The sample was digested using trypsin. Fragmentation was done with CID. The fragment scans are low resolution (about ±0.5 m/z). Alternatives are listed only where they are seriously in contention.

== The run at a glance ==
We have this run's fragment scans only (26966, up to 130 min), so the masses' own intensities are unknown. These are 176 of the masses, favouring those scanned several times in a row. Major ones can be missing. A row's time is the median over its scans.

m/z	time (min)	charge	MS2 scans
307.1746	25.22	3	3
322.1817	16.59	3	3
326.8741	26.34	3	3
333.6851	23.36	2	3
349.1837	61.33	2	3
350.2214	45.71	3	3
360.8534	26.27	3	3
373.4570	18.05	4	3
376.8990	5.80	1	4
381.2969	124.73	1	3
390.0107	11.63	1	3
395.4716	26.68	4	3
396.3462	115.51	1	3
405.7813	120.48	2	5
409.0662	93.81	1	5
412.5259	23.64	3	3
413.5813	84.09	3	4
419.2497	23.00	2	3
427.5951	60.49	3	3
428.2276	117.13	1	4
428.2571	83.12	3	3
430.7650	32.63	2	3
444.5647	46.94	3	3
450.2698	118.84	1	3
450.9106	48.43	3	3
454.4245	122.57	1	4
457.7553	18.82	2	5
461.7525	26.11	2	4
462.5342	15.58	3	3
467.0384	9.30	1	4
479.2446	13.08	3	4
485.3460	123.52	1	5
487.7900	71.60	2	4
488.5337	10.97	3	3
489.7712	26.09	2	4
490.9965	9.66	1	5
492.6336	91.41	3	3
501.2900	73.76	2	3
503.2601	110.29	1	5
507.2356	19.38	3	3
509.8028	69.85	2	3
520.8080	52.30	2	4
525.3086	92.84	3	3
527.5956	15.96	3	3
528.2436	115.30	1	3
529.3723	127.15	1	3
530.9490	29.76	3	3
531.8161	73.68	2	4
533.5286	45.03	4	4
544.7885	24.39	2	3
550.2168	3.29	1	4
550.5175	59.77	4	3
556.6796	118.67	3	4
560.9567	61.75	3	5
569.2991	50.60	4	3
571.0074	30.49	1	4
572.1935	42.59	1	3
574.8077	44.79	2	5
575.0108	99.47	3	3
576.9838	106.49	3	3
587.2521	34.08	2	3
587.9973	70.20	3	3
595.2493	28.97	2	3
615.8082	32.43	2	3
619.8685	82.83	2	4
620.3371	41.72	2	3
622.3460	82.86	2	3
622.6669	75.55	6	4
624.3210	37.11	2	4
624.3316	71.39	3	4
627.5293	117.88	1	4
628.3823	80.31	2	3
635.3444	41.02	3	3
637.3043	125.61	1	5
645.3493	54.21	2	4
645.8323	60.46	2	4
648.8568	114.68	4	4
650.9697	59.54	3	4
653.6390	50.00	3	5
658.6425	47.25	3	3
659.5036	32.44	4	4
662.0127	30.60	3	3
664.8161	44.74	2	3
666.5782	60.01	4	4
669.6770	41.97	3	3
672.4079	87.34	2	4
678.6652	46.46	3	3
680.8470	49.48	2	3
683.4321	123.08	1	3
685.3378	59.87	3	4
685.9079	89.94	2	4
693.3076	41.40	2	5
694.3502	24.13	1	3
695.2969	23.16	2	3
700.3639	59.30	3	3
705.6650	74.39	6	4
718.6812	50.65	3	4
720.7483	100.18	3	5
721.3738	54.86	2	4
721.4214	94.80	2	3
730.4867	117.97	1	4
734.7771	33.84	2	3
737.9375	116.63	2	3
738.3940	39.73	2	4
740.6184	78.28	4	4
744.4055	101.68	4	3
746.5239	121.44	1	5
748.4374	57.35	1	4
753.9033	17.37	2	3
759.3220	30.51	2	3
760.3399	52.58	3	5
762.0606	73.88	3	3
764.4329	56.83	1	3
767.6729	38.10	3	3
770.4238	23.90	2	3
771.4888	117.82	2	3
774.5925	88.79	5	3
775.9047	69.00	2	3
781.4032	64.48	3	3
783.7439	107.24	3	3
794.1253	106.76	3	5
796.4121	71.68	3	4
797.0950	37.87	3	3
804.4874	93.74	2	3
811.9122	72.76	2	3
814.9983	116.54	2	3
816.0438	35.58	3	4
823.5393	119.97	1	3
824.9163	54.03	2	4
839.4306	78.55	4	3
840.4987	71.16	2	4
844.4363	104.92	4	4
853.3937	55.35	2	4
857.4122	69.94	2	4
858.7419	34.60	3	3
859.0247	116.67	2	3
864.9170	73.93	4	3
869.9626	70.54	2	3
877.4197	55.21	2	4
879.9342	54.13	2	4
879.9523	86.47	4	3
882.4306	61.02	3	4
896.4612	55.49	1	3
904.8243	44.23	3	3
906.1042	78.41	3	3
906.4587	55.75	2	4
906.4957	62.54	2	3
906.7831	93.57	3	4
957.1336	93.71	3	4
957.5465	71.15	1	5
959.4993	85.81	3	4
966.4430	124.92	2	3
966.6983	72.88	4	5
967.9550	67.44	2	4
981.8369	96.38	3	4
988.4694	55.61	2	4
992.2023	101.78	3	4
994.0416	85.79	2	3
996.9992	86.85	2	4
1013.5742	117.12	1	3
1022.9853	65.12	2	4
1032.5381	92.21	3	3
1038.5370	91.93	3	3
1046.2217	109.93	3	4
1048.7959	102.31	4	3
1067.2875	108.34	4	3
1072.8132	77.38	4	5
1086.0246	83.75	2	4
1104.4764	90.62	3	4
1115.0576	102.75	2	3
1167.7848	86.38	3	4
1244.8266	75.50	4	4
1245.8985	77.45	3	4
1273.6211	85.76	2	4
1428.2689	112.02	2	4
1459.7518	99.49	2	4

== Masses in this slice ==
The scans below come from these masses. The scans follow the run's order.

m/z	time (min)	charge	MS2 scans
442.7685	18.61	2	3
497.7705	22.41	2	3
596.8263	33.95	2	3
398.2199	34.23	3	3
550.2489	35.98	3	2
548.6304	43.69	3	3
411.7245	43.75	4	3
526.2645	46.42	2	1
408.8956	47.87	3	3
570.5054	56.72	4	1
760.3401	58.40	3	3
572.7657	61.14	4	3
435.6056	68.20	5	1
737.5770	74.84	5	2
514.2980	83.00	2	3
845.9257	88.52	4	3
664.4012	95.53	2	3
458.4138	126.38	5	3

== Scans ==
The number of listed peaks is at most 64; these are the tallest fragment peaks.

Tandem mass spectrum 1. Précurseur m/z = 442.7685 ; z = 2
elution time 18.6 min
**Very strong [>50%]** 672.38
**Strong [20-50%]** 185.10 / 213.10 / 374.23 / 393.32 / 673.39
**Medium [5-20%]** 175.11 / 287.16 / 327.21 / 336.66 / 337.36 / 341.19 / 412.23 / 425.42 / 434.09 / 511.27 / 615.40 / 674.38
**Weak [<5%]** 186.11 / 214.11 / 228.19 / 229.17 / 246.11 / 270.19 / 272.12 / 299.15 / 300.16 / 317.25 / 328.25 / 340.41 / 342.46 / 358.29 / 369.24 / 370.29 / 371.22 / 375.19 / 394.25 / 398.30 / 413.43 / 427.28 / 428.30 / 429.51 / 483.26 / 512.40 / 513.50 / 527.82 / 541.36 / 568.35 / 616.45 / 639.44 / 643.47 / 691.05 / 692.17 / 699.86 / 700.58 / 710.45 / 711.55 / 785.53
Likeliest peptide: VLGK(ac)AGAAR (high)
What each peak is: 175.11 y1, 185.10 a2, 213.10 b2, 228.19 y2-H2O, 246.11 y2, 270.19 b3, 299.15 y3-H2O, 317.25 y3, 336.66 y7^2, 374.23 y4, 375.19 y4 M+1, 393.32 y8^2, 428.30 y5-NH3, 434.09 precursor-H2O^2, 511.27 b5, 512.40 b5 M+1, 615.40 y6, 616.45 y6 M+1, 639.44 b7, 672.38 y7, 673.39 y7 M+1, 710.45 b8, 711.55 b8 M+1, 785.53 y8

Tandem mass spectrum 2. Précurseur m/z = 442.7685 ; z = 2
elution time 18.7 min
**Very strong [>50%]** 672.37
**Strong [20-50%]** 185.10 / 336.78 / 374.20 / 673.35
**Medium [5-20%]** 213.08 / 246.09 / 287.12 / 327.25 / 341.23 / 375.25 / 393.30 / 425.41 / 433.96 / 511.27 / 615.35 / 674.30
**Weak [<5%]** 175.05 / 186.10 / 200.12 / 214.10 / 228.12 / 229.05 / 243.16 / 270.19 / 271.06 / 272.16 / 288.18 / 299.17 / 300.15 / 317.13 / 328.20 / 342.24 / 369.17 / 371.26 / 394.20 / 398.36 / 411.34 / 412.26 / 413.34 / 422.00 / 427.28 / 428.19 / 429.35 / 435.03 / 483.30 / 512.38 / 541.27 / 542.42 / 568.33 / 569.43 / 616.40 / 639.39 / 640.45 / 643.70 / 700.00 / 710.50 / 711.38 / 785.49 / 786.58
Same precursor as scan 1 and at about the same time. Recurring here: that scan's y2, y3, y4, y6, y7, y7^2, y8 and y8^2.
Likeliest peptide: VLGK(ac)AGAAR (high)
What each peak is: 175.05 y1, 185.10 a2, 213.08 b2, 228.12 y2-H2O, 246.09 y2, 270.19 b3, 317.13 y3, 336.78 y7^2, 374.20 y4, 375.25 y4 M+1, 393.30 y8^2, 412.26 a4, 428.19 y5-NH3, 433.96 precursor-H2O^2, 483.30 a5, 511.27 b5, 512.38 b5 M+1, 615.35 y6, 616.40 y6 M+1, 639.39 b7, 640.45 b7 M+1, 672.37 y7, 673.35 y7 M+1, 710.50 b8, 711.38 b8 M+1, 785.49 y8, 786.58 y8 M+1

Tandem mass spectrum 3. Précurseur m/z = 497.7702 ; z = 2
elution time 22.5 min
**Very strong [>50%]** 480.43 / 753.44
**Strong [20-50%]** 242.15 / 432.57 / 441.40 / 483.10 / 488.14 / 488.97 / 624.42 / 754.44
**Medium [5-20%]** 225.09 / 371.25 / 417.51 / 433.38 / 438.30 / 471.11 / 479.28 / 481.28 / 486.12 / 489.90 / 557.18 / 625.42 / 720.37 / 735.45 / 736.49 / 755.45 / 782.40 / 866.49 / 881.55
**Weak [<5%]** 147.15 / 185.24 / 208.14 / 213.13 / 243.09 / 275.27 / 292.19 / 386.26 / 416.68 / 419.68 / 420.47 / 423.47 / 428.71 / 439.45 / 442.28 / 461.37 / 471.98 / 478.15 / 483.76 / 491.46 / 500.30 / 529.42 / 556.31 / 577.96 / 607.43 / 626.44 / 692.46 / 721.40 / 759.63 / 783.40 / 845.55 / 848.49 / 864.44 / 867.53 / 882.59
Likeliest peptide: LQEWYKK (high)
What each peak is: 147.15 y1, 225.09 b2-NH3, 242.15 b2, 275.27 y2, 371.25 b3, 438.30 y3, 441.40 y6^2, 488.97 precursor-H2O^2, 607.43 y4-NH3, 624.42 y4, 625.42 y4 M+1, 720.37 b5, 721.40 b5 M+1, 735.45 y5-H2O, 753.44 y5, 754.44 y5 M+1, 848.49 b6, 864.44 y6-NH3, 881.55 y6, 882.59 y6 M+1

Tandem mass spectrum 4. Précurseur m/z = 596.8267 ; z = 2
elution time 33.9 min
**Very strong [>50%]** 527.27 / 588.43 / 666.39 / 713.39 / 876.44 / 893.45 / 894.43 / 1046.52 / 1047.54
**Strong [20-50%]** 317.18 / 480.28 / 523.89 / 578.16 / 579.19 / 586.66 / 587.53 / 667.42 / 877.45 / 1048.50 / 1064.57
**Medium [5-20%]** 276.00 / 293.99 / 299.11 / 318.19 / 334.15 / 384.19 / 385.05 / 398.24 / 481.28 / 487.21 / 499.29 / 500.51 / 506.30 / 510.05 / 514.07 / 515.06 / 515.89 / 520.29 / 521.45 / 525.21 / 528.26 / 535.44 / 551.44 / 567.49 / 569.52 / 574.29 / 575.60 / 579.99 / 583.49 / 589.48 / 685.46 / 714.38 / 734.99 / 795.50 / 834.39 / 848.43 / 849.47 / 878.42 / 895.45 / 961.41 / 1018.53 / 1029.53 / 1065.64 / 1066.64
Likeliest peptide: RLQEWYK(ac)K (high)
What each peak is: 299.11 y2-H2O, 317.18 y2, 398.24 b3, 480.28 y3, 481.28 y3 M+1, 499.29 a4, 523.89 b7^2, 527.27 b4, 528.26 b4 M+1, 587.53 precursor-H2O^2, 666.39 y4, 667.42 y4 M+1, 713.39 b5, 714.38 b5 M+1, 795.50 y5, 848.43 a6, 876.44 b6, 877.45 b6 M+1, 1018.53 y7-H2O or a7, 1029.53 b7-NH3, 1046.52 b7, 1047.54 b7 M+1

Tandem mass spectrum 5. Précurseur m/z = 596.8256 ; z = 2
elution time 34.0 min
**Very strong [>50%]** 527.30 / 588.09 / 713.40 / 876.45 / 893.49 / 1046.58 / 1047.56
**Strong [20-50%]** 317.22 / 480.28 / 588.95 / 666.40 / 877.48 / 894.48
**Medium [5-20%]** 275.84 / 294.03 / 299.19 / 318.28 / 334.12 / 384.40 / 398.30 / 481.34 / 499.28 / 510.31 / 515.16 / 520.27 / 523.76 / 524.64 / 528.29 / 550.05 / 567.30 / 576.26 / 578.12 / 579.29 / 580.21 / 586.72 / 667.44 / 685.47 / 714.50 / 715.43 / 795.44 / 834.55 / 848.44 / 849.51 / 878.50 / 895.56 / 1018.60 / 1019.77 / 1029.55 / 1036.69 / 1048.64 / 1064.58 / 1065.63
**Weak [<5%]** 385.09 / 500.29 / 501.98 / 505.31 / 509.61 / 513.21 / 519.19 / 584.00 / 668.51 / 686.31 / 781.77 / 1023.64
The same precursor as scan 4 and at about the same time. Recurring here: that scan's b5, b6, b7, b7^2, y2, y3, y4 and y5.
Likeliest peptide: RLQEWYK(ac)K (high)
What each peak is: 299.19 y2-H2O, 317.22 y2, 398.30 b3, 480.28 y3, 481.34 y3 M+1, 499.28 a4, 510.31 b4-NH3, 523.76 b7^2, 527.30 b4, 528.29 b4 M+1, 588.09 precursor-H2O^2, 666.40 y4, 667.44 y4 M+1, 713.40 b5, 714.50 b5 M+1, 795.44 y5, 848.44 a6, 876.45 b6, 877.48 b6 M+1, 1029.55 b7-NH3, 1036.69 y7, 1046.58 b7, 1047.56 b7 M+1

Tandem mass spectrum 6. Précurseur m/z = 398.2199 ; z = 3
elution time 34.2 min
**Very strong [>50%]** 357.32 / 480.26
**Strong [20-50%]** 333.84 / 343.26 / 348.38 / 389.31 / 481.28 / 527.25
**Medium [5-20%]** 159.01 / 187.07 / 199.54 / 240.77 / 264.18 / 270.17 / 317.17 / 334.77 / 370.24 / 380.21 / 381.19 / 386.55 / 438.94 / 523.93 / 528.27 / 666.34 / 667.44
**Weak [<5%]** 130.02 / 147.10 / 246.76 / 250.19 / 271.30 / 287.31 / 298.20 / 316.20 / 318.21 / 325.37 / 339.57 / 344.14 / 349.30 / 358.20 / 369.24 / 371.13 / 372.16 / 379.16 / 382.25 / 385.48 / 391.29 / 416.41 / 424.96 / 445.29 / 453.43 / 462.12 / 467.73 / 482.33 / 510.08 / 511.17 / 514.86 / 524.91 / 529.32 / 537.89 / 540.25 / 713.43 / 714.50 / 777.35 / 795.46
Same neutral mass as scan 4, in a different charge state and at about the same time. Shared peaks include scan 4's b4, b5, b7^2, y2, y3, y4 and y5.
Likeliest peptide: RLQEWYK(ac)K (high)
What each peak is: 130.02 y1-NH3, 147.10 y1, 159.01 immonium W, 240.77 y3^2, 264.18 b4^2, 270.17 b2, 317.17 y2, 333.84 y4^2, 348.38 b5-H2O^2, 357.32 b5^2, 370.24 a3, 380.21 b3-H2O, 381.19 b3-NH3, 382.25 b3-NH3 M+1, 389.31 y5-H2O^2, 480.26 y3, 481.28 y3 M+1, 523.93 b7^2, 527.25 b4, 528.27 b4 M+1, 666.34 y4, 667.44 y4 M+1, 713.43 b5, 714.50 b5 M+1, 777.35 y5-H2O, 795.46 y5

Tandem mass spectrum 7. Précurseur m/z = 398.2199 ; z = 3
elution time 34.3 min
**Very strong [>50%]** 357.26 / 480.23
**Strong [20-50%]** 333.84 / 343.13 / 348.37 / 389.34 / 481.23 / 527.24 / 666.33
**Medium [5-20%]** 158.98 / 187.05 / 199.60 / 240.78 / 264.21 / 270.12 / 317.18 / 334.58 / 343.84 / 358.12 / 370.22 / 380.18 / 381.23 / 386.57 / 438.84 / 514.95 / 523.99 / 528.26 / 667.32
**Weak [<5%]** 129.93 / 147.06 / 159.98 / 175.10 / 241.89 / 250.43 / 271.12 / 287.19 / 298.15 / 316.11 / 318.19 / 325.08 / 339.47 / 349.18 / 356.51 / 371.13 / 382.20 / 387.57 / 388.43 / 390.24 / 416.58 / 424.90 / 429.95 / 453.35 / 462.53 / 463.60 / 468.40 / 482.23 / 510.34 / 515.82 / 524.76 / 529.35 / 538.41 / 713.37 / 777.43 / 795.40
Same precursor as scan 6 and at about the same time. The peaks in common include that scan's b7^2, y1, y2, y3, y3^2, y4, y4^2 and y5.
Likeliest peptide: RLQEWYK(ac)K (high)
What each peak is: 147.06 y1, 158.98 immonium W, 199.60 b3^2, 240.78 y3^2, 264.21 b4^2, 270.12 b2, 317.18 y2, 333.84 y4^2, 348.37 b5-H2O^2, 357.26 b5^2, 370.22 a3, 380.18 b3-H2O, 389.34 y5-H2O^2, 438.84 b6^2, 480.23 y3, 481.23 y3 M+1, 523.99 b7^2, 527.24 b4, 528.26 b4 M+1, 666.33 y4, 667.32 y4 M+1, 713.37 b5, 795.40 y5

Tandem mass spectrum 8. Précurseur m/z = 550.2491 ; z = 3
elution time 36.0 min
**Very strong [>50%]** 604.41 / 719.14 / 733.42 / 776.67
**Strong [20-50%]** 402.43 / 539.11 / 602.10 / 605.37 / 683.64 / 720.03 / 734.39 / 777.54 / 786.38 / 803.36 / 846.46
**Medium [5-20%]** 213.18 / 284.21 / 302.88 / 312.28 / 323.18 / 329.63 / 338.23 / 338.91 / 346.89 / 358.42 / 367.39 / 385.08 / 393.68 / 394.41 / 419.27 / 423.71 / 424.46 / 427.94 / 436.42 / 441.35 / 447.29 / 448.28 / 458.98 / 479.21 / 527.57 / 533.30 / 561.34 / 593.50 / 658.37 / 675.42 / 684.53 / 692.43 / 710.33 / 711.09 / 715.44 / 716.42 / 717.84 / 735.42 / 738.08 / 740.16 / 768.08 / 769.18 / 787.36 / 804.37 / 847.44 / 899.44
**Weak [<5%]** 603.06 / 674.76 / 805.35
Likeliest peptide: PDAYNNQIEYEHR (high)
What each peak is: 213.18 b2, 284.21 b3, 302.88 y4^2, 312.28 y2, 338.23 b6^2, 367.39 y5^2, 402.43 b7^2, 419.27 a4, 423.71 y6^2, 441.35 y3, 447.29 b4, 448.28 b4 M+1, 458.98 b8^2, 533.30 a5, 561.34 b5, 602.10 y9^2, 604.41 y4, 605.37 y4 M+1, 658.37 b6-NH3, 675.42 b6, 683.64 y10^2, 715.44 y5-H2O, 719.14 y11^2, 733.42 y5, 734.39 y5 M+1, 738.08 b12^2, 776.67 y12^2, 803.36 b7, 804.37 b7 M+1, 846.46 y6, 847.44 y6 M+1, 899.44 b8-NH3

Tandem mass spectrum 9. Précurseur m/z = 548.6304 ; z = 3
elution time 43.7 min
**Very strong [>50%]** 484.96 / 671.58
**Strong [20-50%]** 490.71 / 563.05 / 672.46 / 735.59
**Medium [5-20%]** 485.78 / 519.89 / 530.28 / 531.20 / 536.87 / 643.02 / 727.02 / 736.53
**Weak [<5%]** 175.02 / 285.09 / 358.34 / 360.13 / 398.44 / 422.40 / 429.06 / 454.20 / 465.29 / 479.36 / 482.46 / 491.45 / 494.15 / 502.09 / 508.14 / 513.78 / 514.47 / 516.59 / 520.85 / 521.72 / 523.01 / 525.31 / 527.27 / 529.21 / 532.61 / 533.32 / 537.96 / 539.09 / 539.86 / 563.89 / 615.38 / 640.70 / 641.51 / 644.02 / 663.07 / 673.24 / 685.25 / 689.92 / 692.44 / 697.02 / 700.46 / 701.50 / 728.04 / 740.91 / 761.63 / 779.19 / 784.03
Likeliest peptide: SSQGC(cam)PIAKWVVRR (high)
What each peak is: 490.71 b13^3 or y12^3, 502.09 b5-H2O, 514.47 y8^2, 519.89 y13^3 or b5, 563.05 y9^2, 643.02 y10^2, 671.58 y11^2, 735.59 y12^2 or b13^2, 779.19 y13^2

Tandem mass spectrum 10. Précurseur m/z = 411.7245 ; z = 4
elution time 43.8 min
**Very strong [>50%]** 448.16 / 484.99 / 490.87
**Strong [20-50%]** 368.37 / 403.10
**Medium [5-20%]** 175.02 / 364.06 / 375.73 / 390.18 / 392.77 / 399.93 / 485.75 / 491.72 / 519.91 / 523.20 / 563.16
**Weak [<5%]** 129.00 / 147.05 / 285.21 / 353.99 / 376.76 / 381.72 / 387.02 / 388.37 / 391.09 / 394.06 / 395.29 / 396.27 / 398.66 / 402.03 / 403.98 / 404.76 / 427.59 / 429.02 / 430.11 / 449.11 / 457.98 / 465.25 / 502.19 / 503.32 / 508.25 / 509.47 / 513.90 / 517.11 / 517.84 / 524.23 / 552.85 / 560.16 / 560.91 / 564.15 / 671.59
Likeliest peptide: SSQGC(cam)PIAKWVVRR (high)
What each peak is: 147.05 a2, 448.16 y11^3, 457.98 y7^2, 465.25 b9^2, 490.87 y12^3 or b13^3, 502.19 b5-H2O, 503.32 b5-H2O M+1, 563.16 y9^2, 671.59 y11^2

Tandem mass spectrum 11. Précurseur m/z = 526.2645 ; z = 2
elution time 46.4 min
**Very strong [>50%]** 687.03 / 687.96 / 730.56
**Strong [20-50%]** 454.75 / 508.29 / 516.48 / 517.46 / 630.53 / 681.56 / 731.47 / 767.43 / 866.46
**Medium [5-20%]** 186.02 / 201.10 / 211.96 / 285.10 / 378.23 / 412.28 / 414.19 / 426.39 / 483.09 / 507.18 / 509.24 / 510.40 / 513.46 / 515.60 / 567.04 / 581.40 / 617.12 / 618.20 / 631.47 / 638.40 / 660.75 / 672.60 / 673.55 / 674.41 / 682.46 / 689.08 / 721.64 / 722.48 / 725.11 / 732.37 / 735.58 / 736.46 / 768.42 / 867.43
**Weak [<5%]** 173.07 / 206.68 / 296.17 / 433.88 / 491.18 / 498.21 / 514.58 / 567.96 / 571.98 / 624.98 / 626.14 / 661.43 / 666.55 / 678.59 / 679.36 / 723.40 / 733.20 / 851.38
Likeliest peptide: NAVEFLCQK (medium)
What each peak is: 186.02 b2, 285.10 b3, 378.23 y3, 414.19 b4, 433.88 y7^2, 638.40 y5, 674.41 b6, 767.43 y6, 768.42 y6 M+1, 866.46 y7, 867.43 y7 M+1

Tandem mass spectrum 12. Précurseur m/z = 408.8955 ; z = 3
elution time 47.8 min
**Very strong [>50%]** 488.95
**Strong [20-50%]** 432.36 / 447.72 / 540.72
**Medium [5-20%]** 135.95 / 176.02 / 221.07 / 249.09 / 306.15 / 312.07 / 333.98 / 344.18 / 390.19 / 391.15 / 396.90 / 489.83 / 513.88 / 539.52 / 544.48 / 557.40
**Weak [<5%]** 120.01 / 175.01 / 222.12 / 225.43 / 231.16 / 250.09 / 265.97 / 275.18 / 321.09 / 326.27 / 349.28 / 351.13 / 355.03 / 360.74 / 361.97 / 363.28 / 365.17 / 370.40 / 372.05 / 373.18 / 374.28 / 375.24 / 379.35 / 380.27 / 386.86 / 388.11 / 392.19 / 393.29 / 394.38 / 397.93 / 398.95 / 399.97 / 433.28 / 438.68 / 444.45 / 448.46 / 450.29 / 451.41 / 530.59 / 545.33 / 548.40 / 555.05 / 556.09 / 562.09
Likeliest peptide: FTIADKVGFAR (high)
What each peak is: 175.01 y1, 221.07 a2, 249.09 b2, 344.18 b3-H2O, 396.90 y7^2, 432.36 y8^2, 450.29 y4, 451.41 y4 M+1, 488.95 y9^2, 539.52 y10^2

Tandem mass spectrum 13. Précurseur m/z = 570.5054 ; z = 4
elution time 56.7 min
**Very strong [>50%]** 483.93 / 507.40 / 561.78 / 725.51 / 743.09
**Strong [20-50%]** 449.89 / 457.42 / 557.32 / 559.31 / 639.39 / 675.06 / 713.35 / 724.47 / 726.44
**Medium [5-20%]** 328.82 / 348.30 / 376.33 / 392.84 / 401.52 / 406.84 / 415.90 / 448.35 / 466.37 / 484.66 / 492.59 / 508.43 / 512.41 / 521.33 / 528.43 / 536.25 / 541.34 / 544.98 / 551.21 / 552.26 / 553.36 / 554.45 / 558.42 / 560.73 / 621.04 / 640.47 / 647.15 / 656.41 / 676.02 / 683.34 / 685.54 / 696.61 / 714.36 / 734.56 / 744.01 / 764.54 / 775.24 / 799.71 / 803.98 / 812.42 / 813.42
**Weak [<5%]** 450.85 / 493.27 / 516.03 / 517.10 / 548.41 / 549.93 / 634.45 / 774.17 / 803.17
Likeliest peptide: EGRPFSGVTAC(triox)LDFC(cam)AHAHR (very low)
What each peak is: 415.90 b8^2, 449.89 y7^2, 483.93 y12^3, 507.40 y8^2, 639.39 y10^2, 656.41 b6-H2O, 675.06 y11^2, 713.35 b7-H2O, 725.51 y12^2, 812.42 b8-H2O

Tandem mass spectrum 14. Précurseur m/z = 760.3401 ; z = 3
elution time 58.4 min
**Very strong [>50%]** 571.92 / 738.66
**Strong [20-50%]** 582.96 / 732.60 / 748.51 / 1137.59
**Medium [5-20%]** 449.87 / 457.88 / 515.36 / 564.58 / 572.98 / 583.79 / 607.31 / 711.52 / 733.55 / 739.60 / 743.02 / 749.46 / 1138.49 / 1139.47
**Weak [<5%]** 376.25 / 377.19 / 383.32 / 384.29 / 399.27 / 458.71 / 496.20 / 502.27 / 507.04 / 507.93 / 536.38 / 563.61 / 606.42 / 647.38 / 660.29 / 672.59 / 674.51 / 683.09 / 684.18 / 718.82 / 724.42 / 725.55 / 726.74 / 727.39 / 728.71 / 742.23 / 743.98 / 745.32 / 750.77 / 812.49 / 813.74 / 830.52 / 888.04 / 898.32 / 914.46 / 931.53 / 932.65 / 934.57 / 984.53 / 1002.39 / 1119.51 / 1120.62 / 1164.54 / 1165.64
Likeliest peptide: EGRPFSGVTAC(triox)LDFC(cam)AHAHR (low)
What each peak is: 383.32 y3, 830.52 b8, 898.32 y7, 914.46 b9-NH3, 931.53 b9, 1002.39 b10

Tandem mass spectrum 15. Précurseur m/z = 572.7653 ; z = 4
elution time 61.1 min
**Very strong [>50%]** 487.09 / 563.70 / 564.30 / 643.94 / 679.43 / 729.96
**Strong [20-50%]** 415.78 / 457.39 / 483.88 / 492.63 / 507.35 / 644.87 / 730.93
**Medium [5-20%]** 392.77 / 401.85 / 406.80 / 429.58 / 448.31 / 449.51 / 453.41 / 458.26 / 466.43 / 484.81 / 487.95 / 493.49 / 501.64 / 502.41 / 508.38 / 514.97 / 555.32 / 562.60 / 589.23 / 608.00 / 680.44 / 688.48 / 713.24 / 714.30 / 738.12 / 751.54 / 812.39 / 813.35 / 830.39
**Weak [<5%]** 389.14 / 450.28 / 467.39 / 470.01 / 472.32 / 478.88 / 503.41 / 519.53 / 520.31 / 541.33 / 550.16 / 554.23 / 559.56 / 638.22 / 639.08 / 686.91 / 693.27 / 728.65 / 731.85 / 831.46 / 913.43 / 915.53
Likeliest peptide: EGRPFSGVTAC(cam)LDFC(cam)AHAHR (fairly high)
What each peak is: 415.78 b8^2, 429.58 y10^3, 453.41 y11^3, 466.43 b9^2, 487.09 y12^3, 501.64 b10^2, 507.35 y8^2, 520.31 y4, 643.94 y10^2, 679.43 y11^2, 713.24 b7-H2O, 729.96 y12^2, 812.39 b8-H2O, 830.39 b8, 831.46 b8 M+1, 913.43 b9-H2O

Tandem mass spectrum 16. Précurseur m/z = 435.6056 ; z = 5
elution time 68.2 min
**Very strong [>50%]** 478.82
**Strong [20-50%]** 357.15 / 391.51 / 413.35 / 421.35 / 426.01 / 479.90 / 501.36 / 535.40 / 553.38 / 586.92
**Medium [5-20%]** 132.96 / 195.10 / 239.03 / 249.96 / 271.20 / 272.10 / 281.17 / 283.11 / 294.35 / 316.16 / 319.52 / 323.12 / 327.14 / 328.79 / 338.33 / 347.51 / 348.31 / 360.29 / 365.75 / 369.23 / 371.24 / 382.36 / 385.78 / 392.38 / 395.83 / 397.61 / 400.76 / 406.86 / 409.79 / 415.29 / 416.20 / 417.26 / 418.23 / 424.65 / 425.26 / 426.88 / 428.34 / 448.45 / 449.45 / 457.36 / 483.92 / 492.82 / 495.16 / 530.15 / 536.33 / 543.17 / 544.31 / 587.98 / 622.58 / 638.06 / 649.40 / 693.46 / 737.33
Against scan 15, the neutral mass is about 114.04 Da lighter. Shifted by that mass, divided by the ion's charge: that scan's y10^2 to 586.92, y10^3 to 391.51, y11^2 to 622.58.
Likeliest peptide: EGRPFSGVTACLDFCAHAHR (low)
What each peak is: 391.51 y10^3, 421.35 y7^2, 478.82 y8^2, 535.40 y9^2, 553.38 b11^2, 586.92 y10^2, 622.58 y11^2

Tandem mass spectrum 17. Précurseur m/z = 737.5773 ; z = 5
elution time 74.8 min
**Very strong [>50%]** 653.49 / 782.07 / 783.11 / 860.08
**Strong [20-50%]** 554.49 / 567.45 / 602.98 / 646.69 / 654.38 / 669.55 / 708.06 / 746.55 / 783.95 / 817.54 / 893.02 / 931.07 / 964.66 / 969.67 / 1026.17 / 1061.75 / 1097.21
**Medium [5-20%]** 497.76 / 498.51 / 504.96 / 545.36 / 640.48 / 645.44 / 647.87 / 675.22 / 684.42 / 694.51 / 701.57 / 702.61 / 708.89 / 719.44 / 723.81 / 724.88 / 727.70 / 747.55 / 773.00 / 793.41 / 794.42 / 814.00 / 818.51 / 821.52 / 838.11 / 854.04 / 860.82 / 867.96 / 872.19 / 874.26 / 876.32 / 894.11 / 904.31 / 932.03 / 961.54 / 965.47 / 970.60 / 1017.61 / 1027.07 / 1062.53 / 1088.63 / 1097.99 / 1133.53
Likeliest peptide: AKHPLFVTNVDDTRLDDIAAWTYRAPVEDQAR (high)
What each peak is: 504.96 b9^2, 554.49 b10^2, 653.49 y11^2, 669.55 b12^2, 694.51 b6, 708.06 b19^3, 746.55 y12^2, 782.07 y13^2, 783.11 y20^3, 793.41 b7, 860.08 y22^3, 874.26 y15^2, 893.02 y23^3, 931.07 y24^3, 969.67 b17^2, 1026.17 b18^2, 1061.75 b19^2, 1097.21 b20^2

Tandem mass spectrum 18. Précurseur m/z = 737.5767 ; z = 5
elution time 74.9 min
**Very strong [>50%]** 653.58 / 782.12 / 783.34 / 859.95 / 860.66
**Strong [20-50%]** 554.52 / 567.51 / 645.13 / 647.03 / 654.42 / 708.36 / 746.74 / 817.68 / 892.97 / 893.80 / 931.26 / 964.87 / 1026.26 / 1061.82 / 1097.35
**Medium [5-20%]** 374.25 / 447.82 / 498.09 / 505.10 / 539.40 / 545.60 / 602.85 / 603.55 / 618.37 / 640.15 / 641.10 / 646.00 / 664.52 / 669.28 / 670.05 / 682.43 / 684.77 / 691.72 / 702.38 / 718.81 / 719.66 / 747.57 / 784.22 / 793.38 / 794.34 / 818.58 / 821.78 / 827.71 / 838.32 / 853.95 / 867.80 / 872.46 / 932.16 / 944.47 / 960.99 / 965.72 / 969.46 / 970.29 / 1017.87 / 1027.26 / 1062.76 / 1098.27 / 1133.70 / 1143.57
The same precursor as scan 17 and at about the same time. The peaks in common include scan 17's b18^2, b19^2, b19^3, b20^2, y11^2, y13^2, y20^3 and y22^3.
Likeliest peptide: AKHPLFVTNVDDTRLDDIAAWTYRAPVEDQAR (high)
What each peak is: 374.25 y3, 447.82 b8^2, 554.52 b10^2, 618.37 y5, 653.58 y11^2, 708.36 b19^3, 782.12 y13^2, 783.34 y20^3, 793.38 b7, 859.95 y22^3, 931.26 y16^2 or y24^3, 969.46 b17^2, 1026.26 b18^2, 1061.82 b19^2, 1097.35 b20^2

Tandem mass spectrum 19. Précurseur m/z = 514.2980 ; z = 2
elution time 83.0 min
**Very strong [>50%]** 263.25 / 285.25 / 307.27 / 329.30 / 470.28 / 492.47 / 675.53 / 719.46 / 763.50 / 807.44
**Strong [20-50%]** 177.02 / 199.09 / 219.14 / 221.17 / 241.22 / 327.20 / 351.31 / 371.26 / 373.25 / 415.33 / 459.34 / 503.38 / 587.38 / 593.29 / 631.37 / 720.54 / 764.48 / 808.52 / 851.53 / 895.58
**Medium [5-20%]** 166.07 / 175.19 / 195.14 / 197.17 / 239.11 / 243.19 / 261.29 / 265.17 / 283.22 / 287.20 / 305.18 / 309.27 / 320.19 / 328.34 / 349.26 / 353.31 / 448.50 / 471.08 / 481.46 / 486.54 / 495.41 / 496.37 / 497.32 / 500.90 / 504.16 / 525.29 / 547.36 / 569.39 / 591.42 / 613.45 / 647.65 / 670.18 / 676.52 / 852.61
Likeliest peptide: no reliable match

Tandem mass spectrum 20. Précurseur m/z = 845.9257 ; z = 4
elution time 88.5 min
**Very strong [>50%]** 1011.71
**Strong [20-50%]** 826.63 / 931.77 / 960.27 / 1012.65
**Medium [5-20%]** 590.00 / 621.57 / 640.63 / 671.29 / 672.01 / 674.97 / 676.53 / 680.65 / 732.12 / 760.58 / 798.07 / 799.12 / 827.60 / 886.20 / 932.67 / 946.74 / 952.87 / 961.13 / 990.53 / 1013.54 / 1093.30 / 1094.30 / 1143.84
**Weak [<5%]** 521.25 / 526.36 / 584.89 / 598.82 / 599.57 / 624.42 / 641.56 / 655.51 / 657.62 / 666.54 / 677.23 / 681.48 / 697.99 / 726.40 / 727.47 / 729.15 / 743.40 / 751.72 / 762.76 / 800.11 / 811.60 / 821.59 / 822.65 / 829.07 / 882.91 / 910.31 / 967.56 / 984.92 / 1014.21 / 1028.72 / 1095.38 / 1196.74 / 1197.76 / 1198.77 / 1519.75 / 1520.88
Likeliest peptide: LGELLEALKQTYCGPIGAEYMHITSTEEKR (high)
What each peak is: 526.36 b5, 621.57 y16^3, 640.63 y17^3, 655.51 b6, 726.40 b7, 760.58 b14^2, 798.07 y13^2, 826.63 y14^2, 882.91 y15^2, 931.77 y16^2, 952.87 y25^3, 960.27 y17^2, 967.56 b9, 1011.71 y18^2, 1093.30 y19^2, 1196.74 b11, 1197.76 b11 M+1, 1519.75 b14, 1520.88 b14 M+1

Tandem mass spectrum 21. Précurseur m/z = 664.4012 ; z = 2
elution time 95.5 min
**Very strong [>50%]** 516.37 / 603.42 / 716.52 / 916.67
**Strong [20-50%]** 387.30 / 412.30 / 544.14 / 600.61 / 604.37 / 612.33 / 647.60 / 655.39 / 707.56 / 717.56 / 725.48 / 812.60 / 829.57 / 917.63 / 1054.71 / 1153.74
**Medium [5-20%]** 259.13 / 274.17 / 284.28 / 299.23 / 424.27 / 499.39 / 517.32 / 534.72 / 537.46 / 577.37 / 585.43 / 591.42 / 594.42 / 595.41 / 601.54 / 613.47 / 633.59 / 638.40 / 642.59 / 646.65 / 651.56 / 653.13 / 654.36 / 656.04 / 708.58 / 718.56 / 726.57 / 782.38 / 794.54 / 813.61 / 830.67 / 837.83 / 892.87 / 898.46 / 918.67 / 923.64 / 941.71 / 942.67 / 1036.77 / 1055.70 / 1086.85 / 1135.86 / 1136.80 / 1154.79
Likeliest peptide: GALK(ac)SILSELVR (high)
What each peak is: 274.17 y2, 387.30 y3, 412.30 b4, 499.39 b5, 516.37 y4, 517.32 y4 M+1, 544.14 y9^2, 577.37 b11^2, 585.43 y5-H2O, 591.42 y10-H2O^2, 594.42 b6-H2O, 600.61 y10^2, 603.42 y5, 604.37 y5 M+1, 612.33 b6, 613.47 b6 M+1, 655.39 precursor-H2O^2, 707.56 b7-H2O, 716.52 y6, 717.56 y6 M+1, 725.48 b7, 726.57 b7 M+1, 794.54 b8-H2O, 812.60 b8, 813.61 b8 M+1, 829.57 y7, 830.67 y7 M+1, 916.67 y8, 917.63 y8 M+1, 923.64 b9-H2O, 941.71 b9, 942.67 b9 M+1, 1036.77 b10-H2O, 1054.71 b10, 1055.70 b10 M+1, 1086.85 y9, 1153.74 b11, 1154.79 b11 M+1

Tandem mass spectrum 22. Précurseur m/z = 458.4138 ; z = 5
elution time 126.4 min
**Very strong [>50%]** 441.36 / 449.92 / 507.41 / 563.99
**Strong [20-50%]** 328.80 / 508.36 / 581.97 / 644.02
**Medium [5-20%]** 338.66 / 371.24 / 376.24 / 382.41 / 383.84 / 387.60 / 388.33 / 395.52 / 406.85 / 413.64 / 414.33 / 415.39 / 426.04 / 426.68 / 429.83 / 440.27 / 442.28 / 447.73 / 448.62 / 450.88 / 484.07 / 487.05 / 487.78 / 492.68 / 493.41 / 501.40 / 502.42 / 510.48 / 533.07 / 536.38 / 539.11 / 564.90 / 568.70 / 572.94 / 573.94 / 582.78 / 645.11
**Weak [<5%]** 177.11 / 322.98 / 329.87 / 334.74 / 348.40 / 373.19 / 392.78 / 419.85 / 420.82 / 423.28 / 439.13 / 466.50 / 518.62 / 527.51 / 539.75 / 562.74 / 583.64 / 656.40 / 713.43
Same neutral mass as scan 15, at another charge, but 65 min later. Shared peaks include scan 15's y8^2, y10^2, y10^3 and y12^3.
Likeliest peptide: EGRPFSGVTAC(cam)LDFC(cam)AHAHR (fairly high)
What each peak is: 376.24 y6^2, 429.83 y10^3, 440.27 b4, 449.92 y7^2, 487.05 y12^3, 507.41 y8^2, 539.11 y14^3, 563.99 y9^2, 572.94 b11-H2O^2, 581.97 b11^2, 644.02 y10^2

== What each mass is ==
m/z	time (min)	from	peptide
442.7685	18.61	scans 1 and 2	VLGK(ac)AGAAR
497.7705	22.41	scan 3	LQEWYKK
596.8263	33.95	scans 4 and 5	RLQEWYK(ac)K
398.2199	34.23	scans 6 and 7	RLQEWYK(ac)K
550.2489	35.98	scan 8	PDAYNNQIEYEHR
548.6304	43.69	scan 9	SSQGC(cam)PIAKWVVRR
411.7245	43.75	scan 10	SSQGC(cam)PIAKWVVRR
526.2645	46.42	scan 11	NAVEFLCQK (uncertain)
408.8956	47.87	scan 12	FTIADKVGFAR
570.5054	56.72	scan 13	EGRPFSGVTAC(triox)LDFC(cam)AHAHR (only a guess)
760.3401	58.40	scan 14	EGRPFSGVTAC(triox)LDFC(cam)AHAHR (only a guess)
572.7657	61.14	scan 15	EGRPFSGVTAC(cam)LDFC(cam)AHAHR
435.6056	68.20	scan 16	EGRPFSGVTACLDFCAHAHR (uncertain)
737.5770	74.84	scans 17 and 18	AKHPLFVTNVDDTRLDDIAAWTYRAPVEDQAR
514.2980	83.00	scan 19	unknown
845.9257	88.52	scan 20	LGELLEALKQTYCGPIGAEYMHITSTEEKR
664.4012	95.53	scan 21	GALK(ac)SILSELVR
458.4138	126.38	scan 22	EGRPFSGVTAC(cam)LDFC(cam)AHAHR